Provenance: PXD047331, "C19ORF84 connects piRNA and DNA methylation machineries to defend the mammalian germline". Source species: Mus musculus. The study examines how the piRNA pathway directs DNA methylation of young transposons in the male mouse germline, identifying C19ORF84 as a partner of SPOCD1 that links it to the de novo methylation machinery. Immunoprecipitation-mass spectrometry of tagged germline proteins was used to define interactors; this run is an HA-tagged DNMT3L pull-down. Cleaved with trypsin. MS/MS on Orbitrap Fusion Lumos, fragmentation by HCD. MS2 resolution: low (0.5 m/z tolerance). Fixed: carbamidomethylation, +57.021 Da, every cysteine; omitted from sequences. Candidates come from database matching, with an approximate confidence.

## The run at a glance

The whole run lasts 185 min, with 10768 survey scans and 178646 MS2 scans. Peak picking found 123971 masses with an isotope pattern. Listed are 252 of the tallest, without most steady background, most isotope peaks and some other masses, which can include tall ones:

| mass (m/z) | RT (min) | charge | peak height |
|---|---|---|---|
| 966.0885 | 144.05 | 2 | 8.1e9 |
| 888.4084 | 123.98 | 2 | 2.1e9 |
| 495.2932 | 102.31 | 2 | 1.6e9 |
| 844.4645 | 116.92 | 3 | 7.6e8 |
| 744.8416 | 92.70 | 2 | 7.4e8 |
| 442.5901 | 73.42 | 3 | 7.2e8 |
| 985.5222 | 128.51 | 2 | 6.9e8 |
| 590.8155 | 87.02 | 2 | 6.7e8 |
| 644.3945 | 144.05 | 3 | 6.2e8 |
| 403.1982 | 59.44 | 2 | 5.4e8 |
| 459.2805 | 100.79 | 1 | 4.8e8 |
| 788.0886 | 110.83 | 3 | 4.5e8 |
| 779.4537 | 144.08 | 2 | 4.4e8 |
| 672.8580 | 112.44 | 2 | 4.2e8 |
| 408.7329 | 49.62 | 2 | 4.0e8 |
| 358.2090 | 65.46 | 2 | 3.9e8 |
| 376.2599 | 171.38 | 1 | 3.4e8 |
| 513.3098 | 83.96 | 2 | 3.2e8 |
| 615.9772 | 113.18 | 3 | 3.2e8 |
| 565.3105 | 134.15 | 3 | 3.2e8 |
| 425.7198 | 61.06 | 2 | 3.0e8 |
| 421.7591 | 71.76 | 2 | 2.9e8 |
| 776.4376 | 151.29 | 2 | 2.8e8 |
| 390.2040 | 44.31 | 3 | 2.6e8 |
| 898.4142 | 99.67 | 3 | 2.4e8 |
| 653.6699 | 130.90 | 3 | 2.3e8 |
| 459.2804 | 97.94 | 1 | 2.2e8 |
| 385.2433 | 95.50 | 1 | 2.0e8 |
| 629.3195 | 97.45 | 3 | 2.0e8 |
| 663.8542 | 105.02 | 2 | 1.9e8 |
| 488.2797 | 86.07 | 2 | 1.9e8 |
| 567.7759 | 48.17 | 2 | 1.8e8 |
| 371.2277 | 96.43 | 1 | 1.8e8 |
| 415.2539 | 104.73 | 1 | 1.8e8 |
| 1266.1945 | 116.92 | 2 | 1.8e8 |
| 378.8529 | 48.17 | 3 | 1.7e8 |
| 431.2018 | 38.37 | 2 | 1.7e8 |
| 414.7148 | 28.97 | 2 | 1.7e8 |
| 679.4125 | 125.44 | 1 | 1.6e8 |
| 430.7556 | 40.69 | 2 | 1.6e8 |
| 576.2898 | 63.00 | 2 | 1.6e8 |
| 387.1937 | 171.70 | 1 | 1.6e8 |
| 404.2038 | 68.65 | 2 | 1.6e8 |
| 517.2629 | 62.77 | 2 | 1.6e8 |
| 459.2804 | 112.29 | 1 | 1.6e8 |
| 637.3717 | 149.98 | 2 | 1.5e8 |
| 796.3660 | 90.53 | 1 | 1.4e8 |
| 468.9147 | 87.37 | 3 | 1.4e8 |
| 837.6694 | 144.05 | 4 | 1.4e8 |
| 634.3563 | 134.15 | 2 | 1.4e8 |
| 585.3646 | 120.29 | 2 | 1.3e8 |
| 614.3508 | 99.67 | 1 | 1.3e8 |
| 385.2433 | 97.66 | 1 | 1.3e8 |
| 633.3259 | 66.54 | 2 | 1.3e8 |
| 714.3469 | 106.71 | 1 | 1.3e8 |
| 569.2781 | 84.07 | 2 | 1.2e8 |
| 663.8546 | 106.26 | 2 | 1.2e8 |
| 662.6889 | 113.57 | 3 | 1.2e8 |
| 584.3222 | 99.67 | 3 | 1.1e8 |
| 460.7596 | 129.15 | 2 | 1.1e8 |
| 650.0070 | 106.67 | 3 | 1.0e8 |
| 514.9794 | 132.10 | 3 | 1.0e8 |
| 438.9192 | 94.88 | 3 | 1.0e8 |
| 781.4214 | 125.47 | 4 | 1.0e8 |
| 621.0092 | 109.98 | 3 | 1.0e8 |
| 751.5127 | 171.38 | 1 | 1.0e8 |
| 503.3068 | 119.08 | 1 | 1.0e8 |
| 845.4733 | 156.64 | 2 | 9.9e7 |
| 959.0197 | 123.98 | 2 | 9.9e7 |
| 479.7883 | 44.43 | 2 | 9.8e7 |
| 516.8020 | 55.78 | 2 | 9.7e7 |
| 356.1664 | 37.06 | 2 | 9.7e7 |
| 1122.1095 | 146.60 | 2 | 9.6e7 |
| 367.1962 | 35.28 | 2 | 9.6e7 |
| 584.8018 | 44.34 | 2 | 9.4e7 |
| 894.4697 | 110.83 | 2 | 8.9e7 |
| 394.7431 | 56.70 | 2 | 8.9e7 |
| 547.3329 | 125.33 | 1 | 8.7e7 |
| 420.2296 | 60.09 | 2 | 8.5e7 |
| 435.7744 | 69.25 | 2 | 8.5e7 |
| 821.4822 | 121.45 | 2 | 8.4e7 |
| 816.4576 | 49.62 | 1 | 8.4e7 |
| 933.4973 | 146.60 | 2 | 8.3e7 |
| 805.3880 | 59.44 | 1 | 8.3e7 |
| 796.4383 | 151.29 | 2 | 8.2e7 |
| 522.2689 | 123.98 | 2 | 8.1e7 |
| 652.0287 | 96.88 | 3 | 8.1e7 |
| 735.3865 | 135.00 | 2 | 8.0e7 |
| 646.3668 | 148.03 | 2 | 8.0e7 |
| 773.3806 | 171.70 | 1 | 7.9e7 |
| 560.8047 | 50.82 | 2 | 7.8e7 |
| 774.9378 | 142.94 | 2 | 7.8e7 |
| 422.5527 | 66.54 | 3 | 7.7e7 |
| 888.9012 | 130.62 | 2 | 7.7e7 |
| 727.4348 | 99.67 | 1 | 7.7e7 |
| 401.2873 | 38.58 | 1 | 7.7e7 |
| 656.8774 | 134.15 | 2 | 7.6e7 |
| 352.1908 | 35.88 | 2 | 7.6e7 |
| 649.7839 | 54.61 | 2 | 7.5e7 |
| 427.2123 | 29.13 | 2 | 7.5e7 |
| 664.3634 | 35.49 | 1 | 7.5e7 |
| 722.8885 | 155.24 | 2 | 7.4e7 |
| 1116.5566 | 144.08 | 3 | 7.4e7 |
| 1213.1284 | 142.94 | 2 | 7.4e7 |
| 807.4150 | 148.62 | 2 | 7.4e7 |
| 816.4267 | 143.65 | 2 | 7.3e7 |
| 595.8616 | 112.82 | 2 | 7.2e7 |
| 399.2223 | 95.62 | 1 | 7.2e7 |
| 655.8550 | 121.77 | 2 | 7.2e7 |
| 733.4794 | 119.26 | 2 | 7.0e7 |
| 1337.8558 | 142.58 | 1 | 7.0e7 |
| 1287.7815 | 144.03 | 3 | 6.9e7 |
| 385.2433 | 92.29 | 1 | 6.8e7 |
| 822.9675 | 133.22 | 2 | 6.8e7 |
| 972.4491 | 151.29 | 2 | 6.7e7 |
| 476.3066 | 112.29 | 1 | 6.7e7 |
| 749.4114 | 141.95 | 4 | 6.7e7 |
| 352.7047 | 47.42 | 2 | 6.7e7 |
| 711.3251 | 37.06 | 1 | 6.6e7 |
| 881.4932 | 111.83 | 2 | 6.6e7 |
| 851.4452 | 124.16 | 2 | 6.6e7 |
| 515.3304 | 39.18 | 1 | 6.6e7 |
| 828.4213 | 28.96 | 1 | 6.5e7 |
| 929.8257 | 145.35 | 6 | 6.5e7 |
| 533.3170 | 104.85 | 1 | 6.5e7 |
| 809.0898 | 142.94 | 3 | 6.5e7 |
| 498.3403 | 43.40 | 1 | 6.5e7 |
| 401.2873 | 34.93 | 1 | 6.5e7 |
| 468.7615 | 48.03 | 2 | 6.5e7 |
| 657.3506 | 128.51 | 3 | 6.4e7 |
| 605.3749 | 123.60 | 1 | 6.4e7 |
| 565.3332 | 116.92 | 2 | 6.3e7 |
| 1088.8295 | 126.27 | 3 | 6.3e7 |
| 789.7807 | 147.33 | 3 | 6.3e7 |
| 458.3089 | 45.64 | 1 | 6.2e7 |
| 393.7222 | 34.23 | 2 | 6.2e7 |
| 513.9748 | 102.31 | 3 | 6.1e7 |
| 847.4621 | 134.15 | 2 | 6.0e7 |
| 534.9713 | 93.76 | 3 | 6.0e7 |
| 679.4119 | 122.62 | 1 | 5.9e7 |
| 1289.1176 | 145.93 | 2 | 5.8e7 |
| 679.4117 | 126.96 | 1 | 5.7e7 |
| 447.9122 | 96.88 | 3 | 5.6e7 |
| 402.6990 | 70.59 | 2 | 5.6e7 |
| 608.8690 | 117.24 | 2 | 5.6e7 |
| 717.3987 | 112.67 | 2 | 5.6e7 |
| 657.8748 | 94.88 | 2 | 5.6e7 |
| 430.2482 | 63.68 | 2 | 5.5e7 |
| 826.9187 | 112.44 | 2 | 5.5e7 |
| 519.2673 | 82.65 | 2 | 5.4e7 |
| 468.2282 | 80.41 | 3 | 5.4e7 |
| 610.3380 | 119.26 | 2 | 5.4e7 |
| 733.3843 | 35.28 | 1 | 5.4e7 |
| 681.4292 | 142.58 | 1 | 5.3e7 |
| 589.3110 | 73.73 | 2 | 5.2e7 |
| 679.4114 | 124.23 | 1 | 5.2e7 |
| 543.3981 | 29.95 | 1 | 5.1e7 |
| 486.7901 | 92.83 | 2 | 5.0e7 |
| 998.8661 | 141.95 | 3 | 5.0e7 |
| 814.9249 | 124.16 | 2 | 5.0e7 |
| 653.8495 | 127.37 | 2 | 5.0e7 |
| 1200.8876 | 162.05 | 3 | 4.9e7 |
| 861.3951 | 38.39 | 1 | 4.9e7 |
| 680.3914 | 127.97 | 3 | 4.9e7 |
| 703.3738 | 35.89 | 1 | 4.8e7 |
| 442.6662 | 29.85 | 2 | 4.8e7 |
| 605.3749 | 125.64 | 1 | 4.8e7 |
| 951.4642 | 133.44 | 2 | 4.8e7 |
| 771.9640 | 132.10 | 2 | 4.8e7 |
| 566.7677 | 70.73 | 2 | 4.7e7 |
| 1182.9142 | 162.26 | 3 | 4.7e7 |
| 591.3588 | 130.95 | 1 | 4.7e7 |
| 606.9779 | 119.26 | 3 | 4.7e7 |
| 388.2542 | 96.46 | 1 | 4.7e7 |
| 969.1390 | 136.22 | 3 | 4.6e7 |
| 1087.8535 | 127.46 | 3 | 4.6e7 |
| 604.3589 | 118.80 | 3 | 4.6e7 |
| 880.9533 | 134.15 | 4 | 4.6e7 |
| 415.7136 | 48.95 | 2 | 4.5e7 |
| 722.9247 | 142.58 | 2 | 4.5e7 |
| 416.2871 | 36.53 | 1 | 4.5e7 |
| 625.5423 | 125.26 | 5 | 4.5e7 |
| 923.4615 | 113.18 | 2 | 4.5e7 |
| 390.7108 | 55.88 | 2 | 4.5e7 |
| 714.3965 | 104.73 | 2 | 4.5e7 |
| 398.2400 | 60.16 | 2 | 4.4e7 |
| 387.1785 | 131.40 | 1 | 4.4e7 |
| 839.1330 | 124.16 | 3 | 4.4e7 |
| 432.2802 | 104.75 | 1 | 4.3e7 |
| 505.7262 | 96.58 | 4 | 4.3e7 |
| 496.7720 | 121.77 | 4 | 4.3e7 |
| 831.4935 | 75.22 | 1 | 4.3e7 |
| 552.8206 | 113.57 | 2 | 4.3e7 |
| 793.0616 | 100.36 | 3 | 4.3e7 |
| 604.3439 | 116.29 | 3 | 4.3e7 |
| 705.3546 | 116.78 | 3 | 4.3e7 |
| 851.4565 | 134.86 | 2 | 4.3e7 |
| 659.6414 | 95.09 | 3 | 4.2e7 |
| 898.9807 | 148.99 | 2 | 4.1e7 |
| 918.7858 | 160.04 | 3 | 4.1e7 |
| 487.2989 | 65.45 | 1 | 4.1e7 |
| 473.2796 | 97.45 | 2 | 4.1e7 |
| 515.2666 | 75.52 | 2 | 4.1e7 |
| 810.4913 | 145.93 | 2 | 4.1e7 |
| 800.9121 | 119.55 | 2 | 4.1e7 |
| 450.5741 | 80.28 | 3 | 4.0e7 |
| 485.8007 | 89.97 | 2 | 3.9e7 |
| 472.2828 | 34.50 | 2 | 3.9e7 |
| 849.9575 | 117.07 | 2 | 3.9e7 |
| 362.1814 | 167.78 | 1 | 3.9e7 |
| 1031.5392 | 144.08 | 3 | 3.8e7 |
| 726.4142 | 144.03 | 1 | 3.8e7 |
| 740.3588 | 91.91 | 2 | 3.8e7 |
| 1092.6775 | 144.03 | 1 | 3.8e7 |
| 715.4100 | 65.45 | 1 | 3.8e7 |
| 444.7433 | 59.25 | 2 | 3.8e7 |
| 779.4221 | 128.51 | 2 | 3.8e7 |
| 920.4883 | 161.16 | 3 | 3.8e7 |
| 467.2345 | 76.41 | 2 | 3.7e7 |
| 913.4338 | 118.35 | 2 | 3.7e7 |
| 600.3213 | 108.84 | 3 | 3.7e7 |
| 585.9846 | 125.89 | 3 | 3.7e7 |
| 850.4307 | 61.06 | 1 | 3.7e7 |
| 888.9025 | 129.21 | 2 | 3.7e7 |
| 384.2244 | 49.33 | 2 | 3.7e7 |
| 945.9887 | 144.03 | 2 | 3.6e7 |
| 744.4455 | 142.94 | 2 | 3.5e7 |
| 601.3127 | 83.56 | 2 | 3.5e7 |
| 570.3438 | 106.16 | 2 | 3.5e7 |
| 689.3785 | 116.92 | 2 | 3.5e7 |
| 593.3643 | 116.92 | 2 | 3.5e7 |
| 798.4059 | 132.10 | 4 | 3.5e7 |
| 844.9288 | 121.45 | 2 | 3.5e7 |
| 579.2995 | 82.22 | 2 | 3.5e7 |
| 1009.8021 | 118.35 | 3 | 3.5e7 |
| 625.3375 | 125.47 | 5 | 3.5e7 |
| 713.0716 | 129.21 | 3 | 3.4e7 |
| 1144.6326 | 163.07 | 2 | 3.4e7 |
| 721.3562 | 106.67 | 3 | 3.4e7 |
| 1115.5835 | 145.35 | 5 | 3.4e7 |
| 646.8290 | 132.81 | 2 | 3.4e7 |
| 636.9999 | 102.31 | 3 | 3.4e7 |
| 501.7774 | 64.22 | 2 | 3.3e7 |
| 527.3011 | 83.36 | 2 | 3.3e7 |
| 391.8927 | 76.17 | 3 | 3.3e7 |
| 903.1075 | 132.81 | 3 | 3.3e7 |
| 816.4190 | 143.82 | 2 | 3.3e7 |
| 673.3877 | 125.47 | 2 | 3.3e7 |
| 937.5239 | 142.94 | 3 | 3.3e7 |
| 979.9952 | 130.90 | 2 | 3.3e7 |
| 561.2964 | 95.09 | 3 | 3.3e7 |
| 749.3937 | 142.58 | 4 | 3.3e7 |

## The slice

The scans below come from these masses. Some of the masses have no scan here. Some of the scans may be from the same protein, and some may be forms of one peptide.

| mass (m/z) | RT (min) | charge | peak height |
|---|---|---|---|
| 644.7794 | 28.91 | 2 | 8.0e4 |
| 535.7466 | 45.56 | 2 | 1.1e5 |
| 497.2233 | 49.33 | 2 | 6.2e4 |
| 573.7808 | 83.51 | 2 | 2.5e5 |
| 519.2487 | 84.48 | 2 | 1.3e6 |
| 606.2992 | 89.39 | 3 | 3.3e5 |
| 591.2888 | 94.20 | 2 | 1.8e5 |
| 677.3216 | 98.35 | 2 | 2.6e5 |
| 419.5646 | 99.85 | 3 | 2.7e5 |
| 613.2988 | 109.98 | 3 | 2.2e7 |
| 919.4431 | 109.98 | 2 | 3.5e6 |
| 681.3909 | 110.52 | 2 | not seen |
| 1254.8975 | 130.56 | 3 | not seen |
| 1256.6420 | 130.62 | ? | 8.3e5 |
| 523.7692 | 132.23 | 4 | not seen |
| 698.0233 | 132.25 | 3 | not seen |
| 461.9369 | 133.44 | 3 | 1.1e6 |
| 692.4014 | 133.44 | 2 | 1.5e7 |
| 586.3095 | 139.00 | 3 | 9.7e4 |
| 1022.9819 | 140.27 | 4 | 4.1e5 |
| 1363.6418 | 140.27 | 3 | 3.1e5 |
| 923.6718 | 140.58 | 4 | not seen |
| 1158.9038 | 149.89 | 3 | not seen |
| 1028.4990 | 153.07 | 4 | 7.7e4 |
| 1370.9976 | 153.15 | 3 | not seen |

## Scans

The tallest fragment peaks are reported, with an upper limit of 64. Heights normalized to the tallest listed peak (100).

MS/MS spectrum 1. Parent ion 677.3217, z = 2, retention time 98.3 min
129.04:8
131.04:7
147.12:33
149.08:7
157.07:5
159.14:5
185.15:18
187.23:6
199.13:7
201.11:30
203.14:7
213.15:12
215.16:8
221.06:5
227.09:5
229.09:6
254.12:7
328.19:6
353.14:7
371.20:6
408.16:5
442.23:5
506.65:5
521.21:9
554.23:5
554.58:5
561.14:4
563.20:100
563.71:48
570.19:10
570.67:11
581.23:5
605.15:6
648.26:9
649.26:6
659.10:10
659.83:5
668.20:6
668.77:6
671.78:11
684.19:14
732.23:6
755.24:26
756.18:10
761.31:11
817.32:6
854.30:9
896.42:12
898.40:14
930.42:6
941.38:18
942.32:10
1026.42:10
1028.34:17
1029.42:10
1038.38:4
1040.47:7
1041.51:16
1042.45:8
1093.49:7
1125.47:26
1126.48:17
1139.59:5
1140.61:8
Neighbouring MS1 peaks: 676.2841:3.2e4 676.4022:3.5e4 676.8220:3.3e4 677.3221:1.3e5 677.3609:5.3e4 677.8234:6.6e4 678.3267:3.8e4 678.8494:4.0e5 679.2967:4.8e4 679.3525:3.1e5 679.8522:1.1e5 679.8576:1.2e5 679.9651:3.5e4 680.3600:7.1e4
Fragment matches:
147.12 → y1+ +K
408.16 → y3+ +CT
684.19 → y5+ +FE
755.24 → y6+ +A
854.30 → y7+ +V
941.38 → y8+ +S
1028.34 → y9+ +S
1125.47 → y10+ +P
563.20 → y10++
229.09 → b2+ +DI
817.32 → b8+
129.04 → y1-H2O+
581.23 → b6-H2O+
201.11 → a2+
756.18 → y6+ isotope
942.32 → y8+ isotope
1029.42 → y9+ isotope
1126.48 → y10+ isotope
Call: DIPSSVAFECTK
Probability correct: 0.99
Protein: Nik-related protein kinase (Nrk, Q9R0G8)

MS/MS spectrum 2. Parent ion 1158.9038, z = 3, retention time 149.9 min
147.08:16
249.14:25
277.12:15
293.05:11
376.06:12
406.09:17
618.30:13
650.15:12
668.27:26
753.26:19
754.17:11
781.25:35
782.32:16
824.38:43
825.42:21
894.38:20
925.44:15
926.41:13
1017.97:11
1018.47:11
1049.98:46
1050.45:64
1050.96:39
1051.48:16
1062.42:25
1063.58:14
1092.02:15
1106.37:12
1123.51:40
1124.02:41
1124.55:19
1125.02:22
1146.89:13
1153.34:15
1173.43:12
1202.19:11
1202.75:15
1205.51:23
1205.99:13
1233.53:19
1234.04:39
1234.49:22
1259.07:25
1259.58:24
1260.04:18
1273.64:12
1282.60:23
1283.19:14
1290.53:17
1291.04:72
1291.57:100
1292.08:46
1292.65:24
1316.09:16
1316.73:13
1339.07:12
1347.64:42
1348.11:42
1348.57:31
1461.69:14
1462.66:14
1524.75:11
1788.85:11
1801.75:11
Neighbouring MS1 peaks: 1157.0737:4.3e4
Fragment matches:
824.38 → y7+
925.44 → y8+ +T
1062.42 → y9+ +H
1524.75 → y13+
1801.75 → y15+ +NY
1050.45 → y18++ +PTV
1124.02 → y19++ +F
1205.51 → y20++ +Y
1234.04 → y21++ +G
1291.57 → y22++ +N(+0.98)
1348.11 → y23++ +I
1461.69 → y25++ +DL
277.12 → b2+ +LY
406.09 → b3+ +E
668.27 → b5+ +FD
781.25 → b6+ +L
650.15 → b5-H2O+
249.14 → a2+
753.26 → a6+
894.38 → b7+ or b15++
782.32 → b6+ isotope
825.42 → y7+ isotope
1063.58 → y9+ isotope
Call: LYEFDLIN(+0.98)GYFPTVNYTTM(+15.99)IHTPENPVIR
Probability correct: 0.50
Other possibilities: LYEFDLINGYFPTVN(+0.98)YTTM(+15.99)IHTPENPVIR, 0.15; something else, 0.35
Protein: Lanosterol 14-alpha demethylase (Cyp51a1, Q8K0C4), if the peptide is right

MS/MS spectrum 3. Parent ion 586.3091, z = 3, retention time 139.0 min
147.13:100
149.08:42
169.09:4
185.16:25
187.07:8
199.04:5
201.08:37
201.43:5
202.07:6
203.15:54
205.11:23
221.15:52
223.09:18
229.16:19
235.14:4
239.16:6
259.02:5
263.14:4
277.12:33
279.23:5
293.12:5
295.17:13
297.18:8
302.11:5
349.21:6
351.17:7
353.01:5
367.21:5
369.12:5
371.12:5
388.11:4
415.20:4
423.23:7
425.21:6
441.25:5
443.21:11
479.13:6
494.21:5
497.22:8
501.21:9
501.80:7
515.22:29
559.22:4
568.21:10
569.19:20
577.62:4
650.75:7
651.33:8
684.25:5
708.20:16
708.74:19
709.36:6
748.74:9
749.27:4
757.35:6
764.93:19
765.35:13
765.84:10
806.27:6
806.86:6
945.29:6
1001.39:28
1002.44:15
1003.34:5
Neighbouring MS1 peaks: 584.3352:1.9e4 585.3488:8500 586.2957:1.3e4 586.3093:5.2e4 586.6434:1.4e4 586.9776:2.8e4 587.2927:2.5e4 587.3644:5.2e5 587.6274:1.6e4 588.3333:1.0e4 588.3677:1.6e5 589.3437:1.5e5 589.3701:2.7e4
Fragment matches: no assignments
Call: unidentified

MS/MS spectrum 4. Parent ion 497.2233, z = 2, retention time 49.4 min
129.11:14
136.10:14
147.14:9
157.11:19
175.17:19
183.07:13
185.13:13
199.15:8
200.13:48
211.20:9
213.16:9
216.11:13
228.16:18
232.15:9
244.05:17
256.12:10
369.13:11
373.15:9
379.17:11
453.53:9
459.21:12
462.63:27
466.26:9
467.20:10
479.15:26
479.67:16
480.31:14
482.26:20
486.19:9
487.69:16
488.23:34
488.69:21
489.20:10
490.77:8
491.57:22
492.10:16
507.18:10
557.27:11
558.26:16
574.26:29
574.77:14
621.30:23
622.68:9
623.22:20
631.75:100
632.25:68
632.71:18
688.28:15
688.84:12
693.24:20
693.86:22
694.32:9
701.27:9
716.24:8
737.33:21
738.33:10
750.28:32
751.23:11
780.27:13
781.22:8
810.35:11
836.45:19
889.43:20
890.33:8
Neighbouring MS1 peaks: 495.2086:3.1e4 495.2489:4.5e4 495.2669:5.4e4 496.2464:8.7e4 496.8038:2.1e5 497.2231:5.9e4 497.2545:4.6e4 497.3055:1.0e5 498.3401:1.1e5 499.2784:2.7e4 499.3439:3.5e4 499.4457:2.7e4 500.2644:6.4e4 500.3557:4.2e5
Fragment matches:
175.17 → y1+ +R
232.15 → y2+ +G
379.17 → y3+ +F
507.18 → y5+ +GA
621.30 → y6+ +N
750.28 → y7+ +E
244.05 → b2+ +NE
373.15 → b3+ +E
157.11 → y1-H2O+
216.11 → a2+
488.23 → precursor-H2O++
751.23 → y7+ isotope
Call: NEENGAFGR
Probability correct: 0.85
Other possibilities: something else, 0.15
Protein: Nik-related protein kinase (Nrk, Q9R0G8)

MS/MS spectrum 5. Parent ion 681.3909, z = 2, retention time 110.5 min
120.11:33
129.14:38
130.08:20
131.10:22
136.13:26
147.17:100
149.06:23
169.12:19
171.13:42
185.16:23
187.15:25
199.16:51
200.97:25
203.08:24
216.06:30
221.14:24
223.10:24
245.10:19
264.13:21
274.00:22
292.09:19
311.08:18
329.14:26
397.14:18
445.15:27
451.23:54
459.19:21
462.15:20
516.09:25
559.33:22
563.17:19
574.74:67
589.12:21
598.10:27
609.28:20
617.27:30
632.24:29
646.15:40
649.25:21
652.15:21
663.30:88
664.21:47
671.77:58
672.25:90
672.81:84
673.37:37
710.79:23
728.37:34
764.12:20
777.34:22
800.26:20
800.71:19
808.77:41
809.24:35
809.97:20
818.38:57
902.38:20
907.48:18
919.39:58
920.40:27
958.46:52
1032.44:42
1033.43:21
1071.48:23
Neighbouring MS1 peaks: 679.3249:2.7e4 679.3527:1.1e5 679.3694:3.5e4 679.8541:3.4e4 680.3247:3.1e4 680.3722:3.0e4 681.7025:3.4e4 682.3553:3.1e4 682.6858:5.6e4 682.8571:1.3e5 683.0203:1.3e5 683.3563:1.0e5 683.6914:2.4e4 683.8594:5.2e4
Fragment matches:
147.17 → y1+ +K
589.12 → y6+
818.38 → y9+ +AAS
617.27 → y13++
216.06 → b2+ +KS
329.14 → b3+ +L
451.23 → b9++
958.46 → b10+ +G
129.14 → y1-H2O+
199.16 → b2-NH3+
311.08 → b3-H2O+
672.25 → precursor-H2O++
Call: KSLSKAASQGSGLK
Probability correct: 0.99
Protein: Lysine-rich nucleolar protein 1 (Knop1, Q9Z2Q2)

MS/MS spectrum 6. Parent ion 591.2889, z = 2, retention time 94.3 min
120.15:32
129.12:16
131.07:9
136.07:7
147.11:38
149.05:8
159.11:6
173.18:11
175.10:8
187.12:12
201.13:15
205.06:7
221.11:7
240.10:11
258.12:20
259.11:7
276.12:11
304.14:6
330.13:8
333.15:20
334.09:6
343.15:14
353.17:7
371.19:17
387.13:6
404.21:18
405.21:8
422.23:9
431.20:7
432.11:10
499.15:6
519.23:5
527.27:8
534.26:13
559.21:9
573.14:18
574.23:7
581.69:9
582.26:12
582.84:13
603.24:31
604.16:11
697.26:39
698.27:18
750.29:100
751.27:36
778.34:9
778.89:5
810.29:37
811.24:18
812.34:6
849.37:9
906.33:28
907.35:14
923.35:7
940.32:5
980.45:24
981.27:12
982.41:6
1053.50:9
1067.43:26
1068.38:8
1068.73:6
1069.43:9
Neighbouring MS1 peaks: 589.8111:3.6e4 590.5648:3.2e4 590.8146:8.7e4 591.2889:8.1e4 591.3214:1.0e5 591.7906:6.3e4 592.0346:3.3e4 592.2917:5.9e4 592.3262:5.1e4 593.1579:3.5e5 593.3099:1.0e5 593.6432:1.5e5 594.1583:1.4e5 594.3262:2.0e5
Fragment matches:
175.10 → y1+ +R
431.20 → y4+ +NAA
603.24 → y6+ +GD
750.29 → y7+ +F
849.37 → y8+ +V
906.33 → y9+ +G
1053.50 → y10+ +F
527.27 → y10++
129.12 → b2+ +GA
276.12 → b3+ +F
333.15 → b4+ +G
432.11 → b5+ +V
258.12 → b3-H2O+
404.21 → a5+
582.26 → precursor-H2O++
120.15 → imm(F)
604.16 → y6+ isotope
907.35 → y9+ isotope
Call: GAFGVFGDNAAR
Probability correct: 0.99
Protein: Nik-related protein kinase (Nrk, Q9R0G8)

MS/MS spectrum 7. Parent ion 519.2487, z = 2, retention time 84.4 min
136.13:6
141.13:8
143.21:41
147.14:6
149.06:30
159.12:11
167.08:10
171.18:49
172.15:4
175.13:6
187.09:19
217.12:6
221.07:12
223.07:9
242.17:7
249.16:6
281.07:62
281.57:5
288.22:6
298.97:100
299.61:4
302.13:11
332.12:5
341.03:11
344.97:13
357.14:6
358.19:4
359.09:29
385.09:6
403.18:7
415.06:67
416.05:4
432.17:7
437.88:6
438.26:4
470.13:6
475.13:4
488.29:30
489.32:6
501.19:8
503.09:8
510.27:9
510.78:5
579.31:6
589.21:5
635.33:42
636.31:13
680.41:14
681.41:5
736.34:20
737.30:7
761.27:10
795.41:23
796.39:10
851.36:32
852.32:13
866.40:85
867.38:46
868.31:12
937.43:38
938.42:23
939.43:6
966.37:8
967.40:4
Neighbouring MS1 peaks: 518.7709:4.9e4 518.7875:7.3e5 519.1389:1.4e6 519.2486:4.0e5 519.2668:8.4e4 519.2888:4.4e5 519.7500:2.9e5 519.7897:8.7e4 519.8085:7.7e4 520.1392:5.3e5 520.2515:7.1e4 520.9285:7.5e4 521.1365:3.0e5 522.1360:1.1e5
Fragment matches:
175.13 → y1+ +R
288.22 → y2+ +L
359.09 → y3+ +A
488.29 → y4+ +E
635.33 → y5+ +F
736.34 → y6+ +T
851.36 → y7+ +D
966.37 → y8+ +D
187.09 → b2+ +AD
302.13 → b3+ +D
403.18 → b4+ +T
385.09 → b4-H2O+
159.12 → a2+
510.27 → precursor-H2O++
489.32 → y4+ isotope
636.31 → y5+ isotope
737.30 → y6+ isotope
852.32 → y7+ isotope
967.40 → y8+ isotope
Call: ADDTFEALR
Probability correct: 0.99
Protein: Elongin-B (Elob, P62869)

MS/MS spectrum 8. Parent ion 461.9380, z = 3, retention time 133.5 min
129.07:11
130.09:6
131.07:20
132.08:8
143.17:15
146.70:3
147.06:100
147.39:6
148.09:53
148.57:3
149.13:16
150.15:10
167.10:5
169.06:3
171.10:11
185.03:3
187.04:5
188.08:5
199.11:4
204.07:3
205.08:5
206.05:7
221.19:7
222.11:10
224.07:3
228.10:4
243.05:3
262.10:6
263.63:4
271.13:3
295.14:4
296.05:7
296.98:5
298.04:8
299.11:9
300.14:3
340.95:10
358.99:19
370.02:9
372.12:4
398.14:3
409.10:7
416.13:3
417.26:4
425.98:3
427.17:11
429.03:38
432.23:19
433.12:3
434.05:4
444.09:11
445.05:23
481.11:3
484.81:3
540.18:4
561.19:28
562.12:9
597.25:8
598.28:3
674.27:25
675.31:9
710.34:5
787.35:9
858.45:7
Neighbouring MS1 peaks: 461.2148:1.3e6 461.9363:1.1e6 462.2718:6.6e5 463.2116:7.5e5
Fragment matches:
262.10 → y2+ +SR
432.23 → y4+ +GL
561.19 → y5+ +E
674.27 → y6+ +I
787.35 → y7+ +L
858.45 → y8+ +A
171.10 → b2+ +AV
228.10 → b3+ +G
299.11 → b4+ +A
398.14 → b5+ +V
597.25 → b7+ +QA
710.34 → b8+ +L
433.12 → y4+ isotope
562.12 → y5+ isotope
675.31 → y6+ isotope
Call: AVGAVQALIEGLSR
Probability correct: 0.99
Protein: Nik-related protein kinase (Nrk, Q9R0G8)

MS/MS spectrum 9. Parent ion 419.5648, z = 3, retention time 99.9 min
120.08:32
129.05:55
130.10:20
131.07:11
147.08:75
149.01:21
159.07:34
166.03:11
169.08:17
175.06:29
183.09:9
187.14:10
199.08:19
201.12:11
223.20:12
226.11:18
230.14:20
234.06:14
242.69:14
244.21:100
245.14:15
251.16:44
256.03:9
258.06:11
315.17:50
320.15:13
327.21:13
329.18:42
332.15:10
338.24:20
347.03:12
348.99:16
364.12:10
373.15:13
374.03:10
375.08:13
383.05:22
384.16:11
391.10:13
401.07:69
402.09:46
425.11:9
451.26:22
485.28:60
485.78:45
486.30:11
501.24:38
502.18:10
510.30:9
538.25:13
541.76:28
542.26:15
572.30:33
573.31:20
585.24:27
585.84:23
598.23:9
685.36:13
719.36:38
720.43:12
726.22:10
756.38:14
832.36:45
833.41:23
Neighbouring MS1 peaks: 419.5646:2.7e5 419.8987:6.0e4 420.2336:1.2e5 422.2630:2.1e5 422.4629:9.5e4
Fragment matches:
147.08 → y1+ +K
244.21 → y2+ +P
315.17 → y3+ +A
501.24 → y4+ +W
251.16 → y4++
572.30 → y5+ +A
719.36 → y6+ +F
832.36 → y7+ +L
485.28 → y8++ +H
541.76 → y9++ +I
585.24 → y10++ +S
175.06 → b2+ +SS
425.11 → b4+ +IH
538.25 → b5+ +L
685.36 → b6+ +F
756.38 → b7+ +A
129.05 → y1-H2O+
226.11 → y2-H2O+
120.08 → imm(F)
159.07 → imm(W)
502.18 → y4+ isotope
720.43 → y6+ isotope
833.41 → y7+ isotope
Call: SSIHLFAWAPK
Probability correct: 0.99
Protein: Nik-related protein kinase (Nrk, Q9R0G8)

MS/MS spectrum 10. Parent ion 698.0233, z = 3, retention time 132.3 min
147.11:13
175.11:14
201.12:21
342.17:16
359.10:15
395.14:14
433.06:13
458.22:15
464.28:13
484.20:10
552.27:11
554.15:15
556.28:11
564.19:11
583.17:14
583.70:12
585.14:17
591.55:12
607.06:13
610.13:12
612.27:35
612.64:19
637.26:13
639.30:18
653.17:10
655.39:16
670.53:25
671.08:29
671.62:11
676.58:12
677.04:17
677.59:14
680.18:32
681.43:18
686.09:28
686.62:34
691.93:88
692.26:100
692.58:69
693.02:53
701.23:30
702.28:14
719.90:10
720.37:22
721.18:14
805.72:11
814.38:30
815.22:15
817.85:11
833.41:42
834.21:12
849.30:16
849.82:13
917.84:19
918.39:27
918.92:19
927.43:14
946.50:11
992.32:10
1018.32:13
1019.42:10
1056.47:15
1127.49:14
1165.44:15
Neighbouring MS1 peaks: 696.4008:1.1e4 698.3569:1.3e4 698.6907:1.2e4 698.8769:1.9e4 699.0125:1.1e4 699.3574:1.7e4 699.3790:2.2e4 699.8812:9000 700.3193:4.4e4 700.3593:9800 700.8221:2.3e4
Fragment matches:
175.11 → y1+ +R
554.15 → y4+ +HLE
701.23 → y5+ +M(+15.99)
814.38 → y6+ +L
927.43 → y7+ +L
1056.47 → y8+ +E
1127.49 → y9+ +A
564.19 → y9++
677.59 → y11++ +LL
849.30 → y14++ +SQE
918.39 → y15++ +H
395.14 → b3+ +EQH
610.13 → b5+ +SQ
1165.44 → b10+
583.17 → b10++
464.28 → b4-H2O+ or y7++
692.26 → precursor-H2O+++
702.28 → y5+ isotope
815.22 → y6+ isotope
Call: EQHSQELLAELLM(+15.99)HLER
Probability correct: 0.99
Protein: FAST kinase domain-containing protein 4 (Tbrg4, Q91YM4)

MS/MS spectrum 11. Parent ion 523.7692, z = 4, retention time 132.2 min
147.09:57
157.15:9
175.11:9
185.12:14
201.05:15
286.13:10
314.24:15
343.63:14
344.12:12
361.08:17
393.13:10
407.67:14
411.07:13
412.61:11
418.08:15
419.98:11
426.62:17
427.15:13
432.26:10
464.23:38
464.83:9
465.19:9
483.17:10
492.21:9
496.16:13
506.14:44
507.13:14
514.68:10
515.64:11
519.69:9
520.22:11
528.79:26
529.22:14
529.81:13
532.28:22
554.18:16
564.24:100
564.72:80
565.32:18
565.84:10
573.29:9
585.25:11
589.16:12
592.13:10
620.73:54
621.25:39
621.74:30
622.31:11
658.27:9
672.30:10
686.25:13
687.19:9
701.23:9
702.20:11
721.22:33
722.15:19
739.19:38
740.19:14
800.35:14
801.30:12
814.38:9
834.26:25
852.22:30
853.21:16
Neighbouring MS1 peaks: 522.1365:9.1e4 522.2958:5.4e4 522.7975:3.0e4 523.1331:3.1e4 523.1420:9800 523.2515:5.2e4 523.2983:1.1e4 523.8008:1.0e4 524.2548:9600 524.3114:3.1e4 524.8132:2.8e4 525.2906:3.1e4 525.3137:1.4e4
Same neutral mass as scan 10, in a different charge state and at about the same time. The peaks in common include that scan's y1+, y4+, y5+, y6+ and y9++.
Fragment matches:
175.11 → y1+ +R
554.18 → y4+ +HLE
701.23 → y5+ +M(+15.99)
814.38 → y6+ +L
528.79 → y8++ +EL
564.24 → y9++ +A
620.73 → y10++ +L
739.19 → b6+
852.22 → b7+ +L
426.62 → b7++
483.17 → b8++ +L
592.13 → b5-H2O+
721.22 → b6-H2O+
834.26 → b7-H2O+
464.23 → y7++ or b4-H2O+
722.15 → b6-H2O+ isotope
740.19 → b6+ isotope
853.21 → b7+ isotope
Call: EQHSQELLAELLM(+15.99)HLER
Probability correct: 0.99
Protein: FAST kinase domain-containing protein 4 (Tbrg4, Q91YM4)

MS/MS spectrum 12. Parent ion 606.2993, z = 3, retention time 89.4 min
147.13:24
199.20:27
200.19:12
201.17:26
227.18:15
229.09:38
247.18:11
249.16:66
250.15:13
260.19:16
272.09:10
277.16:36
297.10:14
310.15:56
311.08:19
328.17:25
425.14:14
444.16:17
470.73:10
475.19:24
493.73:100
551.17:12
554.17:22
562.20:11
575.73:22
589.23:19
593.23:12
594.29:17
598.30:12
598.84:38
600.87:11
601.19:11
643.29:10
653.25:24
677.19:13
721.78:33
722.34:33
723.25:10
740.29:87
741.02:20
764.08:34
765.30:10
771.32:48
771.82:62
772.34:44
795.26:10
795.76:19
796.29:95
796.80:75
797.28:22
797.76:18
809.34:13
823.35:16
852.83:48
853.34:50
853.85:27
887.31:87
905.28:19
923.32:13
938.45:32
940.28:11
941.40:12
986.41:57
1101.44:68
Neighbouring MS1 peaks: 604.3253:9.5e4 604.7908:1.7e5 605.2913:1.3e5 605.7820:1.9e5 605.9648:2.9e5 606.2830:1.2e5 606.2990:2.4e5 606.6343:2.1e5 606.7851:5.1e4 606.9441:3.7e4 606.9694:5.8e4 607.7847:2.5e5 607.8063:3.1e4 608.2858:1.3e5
Fragment matches:
147.13 → y1+ +K
1101.44 → y10+
551.17 → y10++
809.34 → y15++
852.83 → y16++ +S
201.17 → b2+ +IS
444.16 → b4+ +DQ
941.40 → b10+
593.23 → b12++ +PM(+15.99)
771.82 → b15++ +TVR
Call: ISDQNASGAPPM(+15.99)TVREK
Probability correct: 0.20
Other possibilities: INPADIDLENEPWYK, 0.05; something else, 0.75
Protein: TBC1 domain family, member 22B (Tbc1d22b, Q80VE5), if the peptide is right

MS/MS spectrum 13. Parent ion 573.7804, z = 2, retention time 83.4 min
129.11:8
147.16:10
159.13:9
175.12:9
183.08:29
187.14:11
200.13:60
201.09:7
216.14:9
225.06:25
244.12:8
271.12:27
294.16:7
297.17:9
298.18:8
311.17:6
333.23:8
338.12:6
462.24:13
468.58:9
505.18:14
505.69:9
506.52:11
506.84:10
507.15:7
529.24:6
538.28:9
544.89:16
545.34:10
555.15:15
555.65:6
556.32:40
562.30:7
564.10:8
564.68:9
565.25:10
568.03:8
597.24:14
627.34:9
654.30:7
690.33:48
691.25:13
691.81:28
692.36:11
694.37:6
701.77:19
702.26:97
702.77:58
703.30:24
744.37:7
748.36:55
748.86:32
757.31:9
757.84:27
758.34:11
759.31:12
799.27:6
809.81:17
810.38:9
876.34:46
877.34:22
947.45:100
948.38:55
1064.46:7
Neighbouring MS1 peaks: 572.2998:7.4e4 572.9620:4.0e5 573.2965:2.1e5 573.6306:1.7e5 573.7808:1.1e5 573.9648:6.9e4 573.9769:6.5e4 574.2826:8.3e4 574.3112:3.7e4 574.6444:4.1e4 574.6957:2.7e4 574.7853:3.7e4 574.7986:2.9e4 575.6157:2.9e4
Fragment matches:
175.12 → y1+ +R
333.23 → y3+ +AS
462.24 → y4+ +E
690.33 → y6+ +DL
876.34 → y7+ +W
947.45 → y8+ +A
538.28 → y9++ +Q
200.13 → b2+ +AQ
271.12 → b3+ +A
244.12 → y2-H2O+
529.24 → y9-H2O++
183.08 → b2-NH3+
555.15 → b5-NH3+
564.68 → precursor-H2O++
159.13 → imm(W)
691.25 → y6+ isotope
877.34 → y7+ isotope
948.38 → y8+ isotope
Call: AQAWDLEASR
Probability correct: 0.99
Protein: Nik-related protein kinase (Nrk, Q9R0G8)

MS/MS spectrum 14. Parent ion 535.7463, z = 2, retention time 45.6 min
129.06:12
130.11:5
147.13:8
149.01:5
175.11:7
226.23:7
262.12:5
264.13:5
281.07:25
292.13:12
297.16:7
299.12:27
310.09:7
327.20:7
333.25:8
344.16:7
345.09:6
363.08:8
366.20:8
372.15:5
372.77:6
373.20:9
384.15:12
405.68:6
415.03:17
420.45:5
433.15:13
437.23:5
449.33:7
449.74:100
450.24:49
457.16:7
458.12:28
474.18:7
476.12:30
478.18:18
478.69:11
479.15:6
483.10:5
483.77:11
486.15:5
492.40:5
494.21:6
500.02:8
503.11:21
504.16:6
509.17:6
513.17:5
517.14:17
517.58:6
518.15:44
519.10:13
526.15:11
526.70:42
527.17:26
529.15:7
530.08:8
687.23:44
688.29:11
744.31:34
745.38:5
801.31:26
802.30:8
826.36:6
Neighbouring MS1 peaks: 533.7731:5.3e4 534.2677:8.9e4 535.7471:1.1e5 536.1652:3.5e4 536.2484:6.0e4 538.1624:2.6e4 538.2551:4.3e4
Fragment matches:
175.11 → y1+ +R
262.12 → y2+ +S
333.25 → y3+ +A
687.23 → y6+ +PQE
344.16 → y6++
744.31 → y7+ +G
372.77 → y7++
801.31 → y8+ +G
449.74 → y9++ +P
478.18 → y10++ +G
327.20 → b4+
384.15 → b5+ +G
366.20 → b5-H2O+
299.12 → a4+
526.70 → precursor-H2O++
688.29 → y6+ isotope
745.38 → y7+ isotope
802.30 → y8+ isotope
Call: DGPGGPQEASR
Probability correct: 0.99
Protein: Serine/threonine-protein kinase PAK 4 (Pak4, Q8BTW9)

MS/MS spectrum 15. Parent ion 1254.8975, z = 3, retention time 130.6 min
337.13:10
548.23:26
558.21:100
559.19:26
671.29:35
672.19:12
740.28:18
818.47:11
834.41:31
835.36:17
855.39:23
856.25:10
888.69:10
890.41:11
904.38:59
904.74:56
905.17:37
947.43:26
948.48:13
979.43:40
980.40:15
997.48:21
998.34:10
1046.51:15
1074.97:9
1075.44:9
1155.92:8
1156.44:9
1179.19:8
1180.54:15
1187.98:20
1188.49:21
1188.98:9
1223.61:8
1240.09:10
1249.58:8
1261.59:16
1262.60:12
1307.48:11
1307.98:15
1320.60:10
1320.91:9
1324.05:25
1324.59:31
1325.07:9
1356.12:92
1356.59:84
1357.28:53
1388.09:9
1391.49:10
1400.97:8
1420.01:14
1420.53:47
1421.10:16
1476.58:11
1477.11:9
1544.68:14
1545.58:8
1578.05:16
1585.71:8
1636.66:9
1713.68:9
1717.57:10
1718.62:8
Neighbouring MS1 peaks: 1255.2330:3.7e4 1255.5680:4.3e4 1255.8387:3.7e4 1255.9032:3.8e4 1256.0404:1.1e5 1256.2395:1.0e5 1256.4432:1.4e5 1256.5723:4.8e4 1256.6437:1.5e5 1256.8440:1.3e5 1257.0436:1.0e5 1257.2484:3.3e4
Fragment matches:
558.21 → y5+
671.29 → y6+ +L
834.41 → y7+ +Y
947.43 → y8+ +L
1046.51 → y9+ +V
1261.59 → y11+ +SQ
1713.68 → y14+ +ECY
818.47 → b15++
559.19 → y5+ isotope
672.19 → y6+ isotope
835.36 → y7+ isotope
948.48 → y8+ isotope
1262.60 → y11+ isotope
Call: QGM(+15.99)SHGELSSEAYNQVWEECYSQVLYLPAQSR
Probability correct: 0.90
Protein: Cell division cycle 5-like protein (Cdc5l, Q6A068)

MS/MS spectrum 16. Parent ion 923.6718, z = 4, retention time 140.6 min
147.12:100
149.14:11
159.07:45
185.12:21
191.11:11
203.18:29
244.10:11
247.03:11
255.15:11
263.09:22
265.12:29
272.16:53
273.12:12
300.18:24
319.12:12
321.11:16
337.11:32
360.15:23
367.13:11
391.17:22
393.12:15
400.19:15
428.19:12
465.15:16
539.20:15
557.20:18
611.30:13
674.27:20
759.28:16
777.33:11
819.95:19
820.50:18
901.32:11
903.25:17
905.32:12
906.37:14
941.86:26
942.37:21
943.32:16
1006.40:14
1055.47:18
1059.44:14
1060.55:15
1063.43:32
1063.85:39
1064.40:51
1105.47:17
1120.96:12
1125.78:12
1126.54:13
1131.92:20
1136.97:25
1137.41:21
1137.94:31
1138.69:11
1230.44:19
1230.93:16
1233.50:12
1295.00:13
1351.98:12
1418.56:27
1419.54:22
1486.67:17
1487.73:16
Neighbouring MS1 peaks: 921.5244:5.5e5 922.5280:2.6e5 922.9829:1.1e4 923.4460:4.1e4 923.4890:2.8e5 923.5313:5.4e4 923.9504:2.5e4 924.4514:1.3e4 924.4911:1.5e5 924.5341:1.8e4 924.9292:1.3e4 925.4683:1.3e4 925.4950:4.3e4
Fragment matches:
819.95 → y13++
941.86 → y15++ +ED
1006.40 → y16++ +E
1063.85 → y17++ +N
1136.97 → y18++ +M(+15.99)
1295.00 → y20++ +EW
1351.98 → y21++ +N
300.18 → b2+ +WI
1233.50 → b10+
905.32 → b14++
391.17 → y3-H2O+
611.30 → b5-H2O+
272.16 → a2+
159.07 → imm(W)
Call: WILDTDVFNEWM(+15.99)NEEDYEVDENRKPVSFR
Probability correct: 0.90
Protein: SWI/SNF complex subunit SMARCC1 (Smarcc1, P97496)

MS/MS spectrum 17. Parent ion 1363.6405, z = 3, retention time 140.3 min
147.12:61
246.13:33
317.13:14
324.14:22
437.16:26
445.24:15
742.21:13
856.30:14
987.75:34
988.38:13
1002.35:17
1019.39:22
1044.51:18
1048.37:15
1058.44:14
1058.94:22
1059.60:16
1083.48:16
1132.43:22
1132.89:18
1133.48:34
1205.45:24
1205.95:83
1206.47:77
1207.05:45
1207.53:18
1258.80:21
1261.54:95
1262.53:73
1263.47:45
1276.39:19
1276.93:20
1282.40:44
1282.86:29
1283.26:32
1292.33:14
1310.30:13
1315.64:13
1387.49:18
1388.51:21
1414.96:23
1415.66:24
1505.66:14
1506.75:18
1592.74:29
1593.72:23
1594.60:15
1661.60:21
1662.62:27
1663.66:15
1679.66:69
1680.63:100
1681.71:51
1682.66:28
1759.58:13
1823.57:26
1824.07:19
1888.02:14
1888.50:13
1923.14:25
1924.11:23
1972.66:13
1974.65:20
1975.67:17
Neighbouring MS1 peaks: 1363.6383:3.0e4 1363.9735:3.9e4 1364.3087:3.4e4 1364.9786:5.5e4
Fragment matches:
147.12 → y1+ +Q
246.13 → y2+ +V
317.13 → y3+ +A
445.24 → y4+ +Q
1387.49 → y14+
1662.62 → y16+ +M(+15.99)K
987.75 → y19++ +PDV
1205.95 → y23++
1414.96 → y27++
1019.39 → b9+
1132.43 → b10+ +I
1261.54 → b11+ +E
1505.66 → b13+ +PF
1592.74 → b14+ +S
1679.66 → b15+ +S
1058.94 → b19++
1282.40 → b36+++
742.21 → y7-NH3+
1002.35 → b9-NH3+ or b18++
1262.53 → b11+ isotope
1663.66 → y16+ isotope
Call: ADDTFEALRIEPFSSPPELPDVM(+15.99)KPQDSGGSANEQAVQ
Probability correct: 0.90
Protein: Elongin-B (Elob, P62869)

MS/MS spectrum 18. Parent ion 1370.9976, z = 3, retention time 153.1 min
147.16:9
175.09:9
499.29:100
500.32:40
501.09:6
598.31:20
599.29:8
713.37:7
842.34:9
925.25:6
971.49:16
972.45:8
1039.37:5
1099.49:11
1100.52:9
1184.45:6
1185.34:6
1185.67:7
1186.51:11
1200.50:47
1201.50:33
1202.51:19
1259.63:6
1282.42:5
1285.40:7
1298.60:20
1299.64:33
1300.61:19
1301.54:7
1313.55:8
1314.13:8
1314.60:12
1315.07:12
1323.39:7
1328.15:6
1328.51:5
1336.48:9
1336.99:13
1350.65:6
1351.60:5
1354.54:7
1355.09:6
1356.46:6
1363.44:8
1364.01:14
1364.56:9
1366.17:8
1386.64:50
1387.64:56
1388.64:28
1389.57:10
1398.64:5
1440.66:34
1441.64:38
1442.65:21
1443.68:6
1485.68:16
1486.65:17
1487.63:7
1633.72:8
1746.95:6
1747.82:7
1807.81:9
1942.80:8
Fragment matches:
175.09 → y1+ +R
499.29 → y4+ +PQV
598.31 → y5+ +V
713.37 → y6+ +D
842.34 → y7+ +E
1099.49 → y9+ +QE
1200.50 → y10+ +T
1299.64 → y11+ +V
1386.64 → y12+ +S
1485.68 → y13+ +V
1746.95 → y15+ +NF
1336.48 → y23++
1185.67 → b10+
1298.60 → b11+ +I
1440.66 → b13+ +AA
1313.55 → b23++
971.49 → y8+ or b18++
500.32 → y4+ isotope
599.29 → y5+ isotope
1100.52 → y9+ isotope
1201.50 → y10+ isotope
1300.61 → y11+ isotope
1441.64 → b13+ isotope
1486.65 → y13+ isotope
1747.82 → y15+ isotope
Call: FLSDLVNCHVIAAPSM(+15.99)VAM(+15.99)FENFVSVTQEEDVPQVR
Probability correct: 0.90
Protein: Nuclear cap-binding protein subunit 1 (Ncbp1, Q3UYV9)

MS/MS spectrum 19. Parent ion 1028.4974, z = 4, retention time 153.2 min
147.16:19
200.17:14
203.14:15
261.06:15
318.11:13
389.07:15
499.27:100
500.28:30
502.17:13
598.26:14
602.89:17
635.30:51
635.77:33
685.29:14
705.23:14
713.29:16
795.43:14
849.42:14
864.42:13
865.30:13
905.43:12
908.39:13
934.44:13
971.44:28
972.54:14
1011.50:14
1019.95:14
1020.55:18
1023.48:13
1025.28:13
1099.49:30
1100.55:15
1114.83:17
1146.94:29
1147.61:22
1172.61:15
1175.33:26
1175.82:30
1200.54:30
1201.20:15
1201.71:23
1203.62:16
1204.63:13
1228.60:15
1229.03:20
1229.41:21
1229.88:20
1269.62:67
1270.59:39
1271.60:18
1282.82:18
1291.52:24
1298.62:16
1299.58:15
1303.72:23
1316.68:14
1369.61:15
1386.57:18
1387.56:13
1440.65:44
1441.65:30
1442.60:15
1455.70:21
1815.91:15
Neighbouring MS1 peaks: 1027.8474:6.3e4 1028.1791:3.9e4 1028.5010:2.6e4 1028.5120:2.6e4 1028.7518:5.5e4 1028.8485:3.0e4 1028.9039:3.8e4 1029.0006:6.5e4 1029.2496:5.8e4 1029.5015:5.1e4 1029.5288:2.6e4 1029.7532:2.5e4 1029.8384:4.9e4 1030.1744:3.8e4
Same neutral mass as scan 18, in a different charge state and at about the same time. The peaks in common include scan 18's b13+, y4+, y5+, y6+, y9+, y10+, y11+ and y12+.
Fragment matches:
499.27 → y4+
598.26 → y5+ +V
713.29 → y6+ +D
971.44 → y8+ +EE
1099.49 → y9+ +Q
1200.54 → y10+ +T
1299.58 → y11+ +V
1386.57 → y12+ +S
261.06 → b2+ +FL
1298.62 → b11+
1369.61 → b12+ +A
685.29 → b12++
1440.65 → b13+ +A
1815.91 → y32-H2O++
500.28 → y4+ isotope
972.54 → y8+ isotope
1100.55 → y9+ isotope
1387.56 → y12+ isotope
1441.65 → b13+ isotope
Call: FLSDLVNCHVIAAPSM(+15.99)VAM(+15.99)FENFVSVTQEEDVPQVR
Probability correct: 0.90
Protein: Nuclear cap-binding protein subunit 1 (Ncbp1, Q3UYV9)

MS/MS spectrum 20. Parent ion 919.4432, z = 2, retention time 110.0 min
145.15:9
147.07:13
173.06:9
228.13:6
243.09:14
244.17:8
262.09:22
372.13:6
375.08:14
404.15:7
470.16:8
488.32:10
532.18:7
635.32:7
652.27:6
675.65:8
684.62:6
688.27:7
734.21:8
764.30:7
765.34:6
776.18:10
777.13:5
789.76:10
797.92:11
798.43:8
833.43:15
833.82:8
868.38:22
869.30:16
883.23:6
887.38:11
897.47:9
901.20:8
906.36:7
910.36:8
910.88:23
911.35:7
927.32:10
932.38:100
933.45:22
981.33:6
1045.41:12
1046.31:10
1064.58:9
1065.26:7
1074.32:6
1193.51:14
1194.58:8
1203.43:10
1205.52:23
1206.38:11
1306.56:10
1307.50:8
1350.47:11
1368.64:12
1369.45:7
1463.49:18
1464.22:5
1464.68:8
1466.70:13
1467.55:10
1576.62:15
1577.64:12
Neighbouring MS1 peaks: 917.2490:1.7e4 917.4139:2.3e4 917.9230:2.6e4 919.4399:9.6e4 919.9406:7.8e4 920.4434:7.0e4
Fragment matches:
147.07 → y1+ +K
262.09 → y2+ +D
375.08 → y3+ +L
488.32 → y4+ +L
635.32 → y5+ +F
764.30 → y6+ +E
927.32 → y7+ +Y
1064.58 → y8+ +H
1193.51 → y9+ +E
1306.56 → y10+ +L
1466.70 → y11+ +C
797.92 → y12++ +Q
833.43 → y13++ +A
173.06 → b2+ +TA
372.13 → b4+ +AQ
532.18 → b5+ +C
1074.32 → b9+
1203.43 → b10+ +E
1350.47 → b11+ +F
1463.49 → b12+ +L
1576.62 → b13+ +L
470.16 → y4-H2O+
145.15 → a2+
883.23 → a8+
1194.58 → y9+ isotope
1307.50 → y10+ isotope
1467.55 → y11+ isotope
1577.64 → b13+ isotope
Call: TAAQCLEHYEFLLDK
Probability correct: 0.99
Protein: Cell division cycle 5-like protein (Cdc5l, Q6A068)

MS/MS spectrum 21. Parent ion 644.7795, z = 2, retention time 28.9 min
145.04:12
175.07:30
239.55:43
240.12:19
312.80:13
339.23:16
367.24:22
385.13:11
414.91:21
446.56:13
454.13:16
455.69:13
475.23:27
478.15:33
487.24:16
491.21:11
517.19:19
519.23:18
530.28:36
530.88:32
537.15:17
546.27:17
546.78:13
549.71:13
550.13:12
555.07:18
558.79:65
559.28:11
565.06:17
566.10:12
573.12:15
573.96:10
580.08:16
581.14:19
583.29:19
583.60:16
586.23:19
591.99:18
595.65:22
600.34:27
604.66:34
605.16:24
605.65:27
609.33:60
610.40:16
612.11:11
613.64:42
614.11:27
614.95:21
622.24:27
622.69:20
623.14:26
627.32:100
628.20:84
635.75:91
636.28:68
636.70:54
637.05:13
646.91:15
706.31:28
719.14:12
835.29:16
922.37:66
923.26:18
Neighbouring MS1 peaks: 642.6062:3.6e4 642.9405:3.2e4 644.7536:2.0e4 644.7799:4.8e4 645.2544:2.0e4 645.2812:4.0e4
Fragment matches:
175.07 → y1+ +R
491.21 → y5+
706.31 → y8+ +AGS
835.29 → y9+ +E
922.37 → y10+ +S
530.28 → y11++ +H
558.79 → y12++ +G
609.33 → y13++ +T
367.24 → b4+
454.13 → b5+ +S
583.29 → b6+ +E
145.04 → a2+
339.23 → a4+
635.75 → precursor-H2O++
923.26 → y10+ isotope
Call: ATGHSEAGSGSGDR
Probability correct: 0.99
Protein: Serine/threonine-protein kinase PAK 4 (Pak4, Q8BTW9)

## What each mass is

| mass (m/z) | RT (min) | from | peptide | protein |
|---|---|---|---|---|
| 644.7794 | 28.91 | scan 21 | ATGHSEAGSGSGDR | Pak4 |
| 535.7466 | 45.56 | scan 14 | DGPGGPQEASR | Pak4 |
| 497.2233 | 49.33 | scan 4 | NEENGAFGR | Nrk |
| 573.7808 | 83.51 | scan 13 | AQAWDLEASR | Nrk |
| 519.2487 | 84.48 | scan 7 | ADDTFEALR | Elob |
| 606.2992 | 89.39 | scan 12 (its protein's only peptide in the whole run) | ISDQNASGAPPM(+15.99)TVREK (only a guess) | Tbc1d22b, if the peptide is right (rests on one peptide) |
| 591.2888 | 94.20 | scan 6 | GAFGVFGDNAAR | Nrk |
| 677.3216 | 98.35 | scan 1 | DIPSSVAFECTK | Nrk |
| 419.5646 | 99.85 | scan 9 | SSIHLFAWAPK | Nrk |
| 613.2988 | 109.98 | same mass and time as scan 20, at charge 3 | TAAQCLEHYEFLLDK | Cdc5l |
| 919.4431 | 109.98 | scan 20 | TAAQCLEHYEFLLDK | Cdc5l |
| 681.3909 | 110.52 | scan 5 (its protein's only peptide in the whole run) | KSLSKAASQGSGLK | Knop1 (rests on one peptide) |
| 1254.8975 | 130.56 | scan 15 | QGM(+15.99)SHGELSSEAYNQVWEECYSQVLYLPAQSR | Cdc5l |
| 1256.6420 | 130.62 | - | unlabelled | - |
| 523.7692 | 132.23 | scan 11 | EQHSQELLAELLM(+15.99)HLER | Tbrg4 |
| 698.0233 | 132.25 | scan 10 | EQHSQELLAELLM(+15.99)HLER | Tbrg4 |
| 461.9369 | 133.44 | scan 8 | AVGAVQALIEGLSR | Nrk |
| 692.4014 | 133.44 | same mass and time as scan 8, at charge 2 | AVGAVQALIEGLSR | Nrk |
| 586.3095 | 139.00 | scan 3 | unlabelled | - |
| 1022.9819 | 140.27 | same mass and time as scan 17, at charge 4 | ADDTFEALRIEPFSSPPELPDVM(+15.99)KPQDSGGSANEQAVQ | Elob |
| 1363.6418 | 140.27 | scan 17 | ADDTFEALRIEPFSSPPELPDVM(+15.99)KPQDSGGSANEQAVQ | Elob |
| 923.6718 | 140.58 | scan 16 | WILDTDVFNEWM(+15.99)NEEDYEVDENRKPVSFR | Smarcc1 |
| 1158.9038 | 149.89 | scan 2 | LYEFDLIN(+0.98)GYFPTVNYTTM(+15.99)IHTPENPVIR (uncertain) | Cyp51a1, if the peptide is right |
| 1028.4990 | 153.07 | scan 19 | FLSDLVNCHVIAAPSM(+15.99)VAM(+15.99)FENFVSVTQEEDVPQVR | Ncbp1 |
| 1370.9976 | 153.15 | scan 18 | FLSDLVNCHVIAAPSM(+15.99)VAM(+15.99)FENFVSVTQEEDVPQVR | Ncbp1 |

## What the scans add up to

- Scans 1, 4, 6, 8, 9 and 13: 6 peptides of Nik-related protein kinase (Nrk, Q9R0G8). These scans cover residues 613-636, 1006-1017, 1052-1060, 1263-1273 and 1372-1383 of its 1455 residues.
- Scans 7 and 17: 2 peptides of Elongin-B (Elob, P62869). These scans cover residues 81-118 of its 118 residues.
- Scans 14 and 21: 2 peptides of Serine/threonine-protein kinase PAK 4 (Pak4, Q8BTW9). These scans cover residues 138-151 and 165-175 of its 593 residues.
- Scans 15 and 20: 2 peptides of Cell division cycle 5-like protein (Cdc5l, Q6A068). These scans cover residues 92-106 and 645-676 of its 802 residues.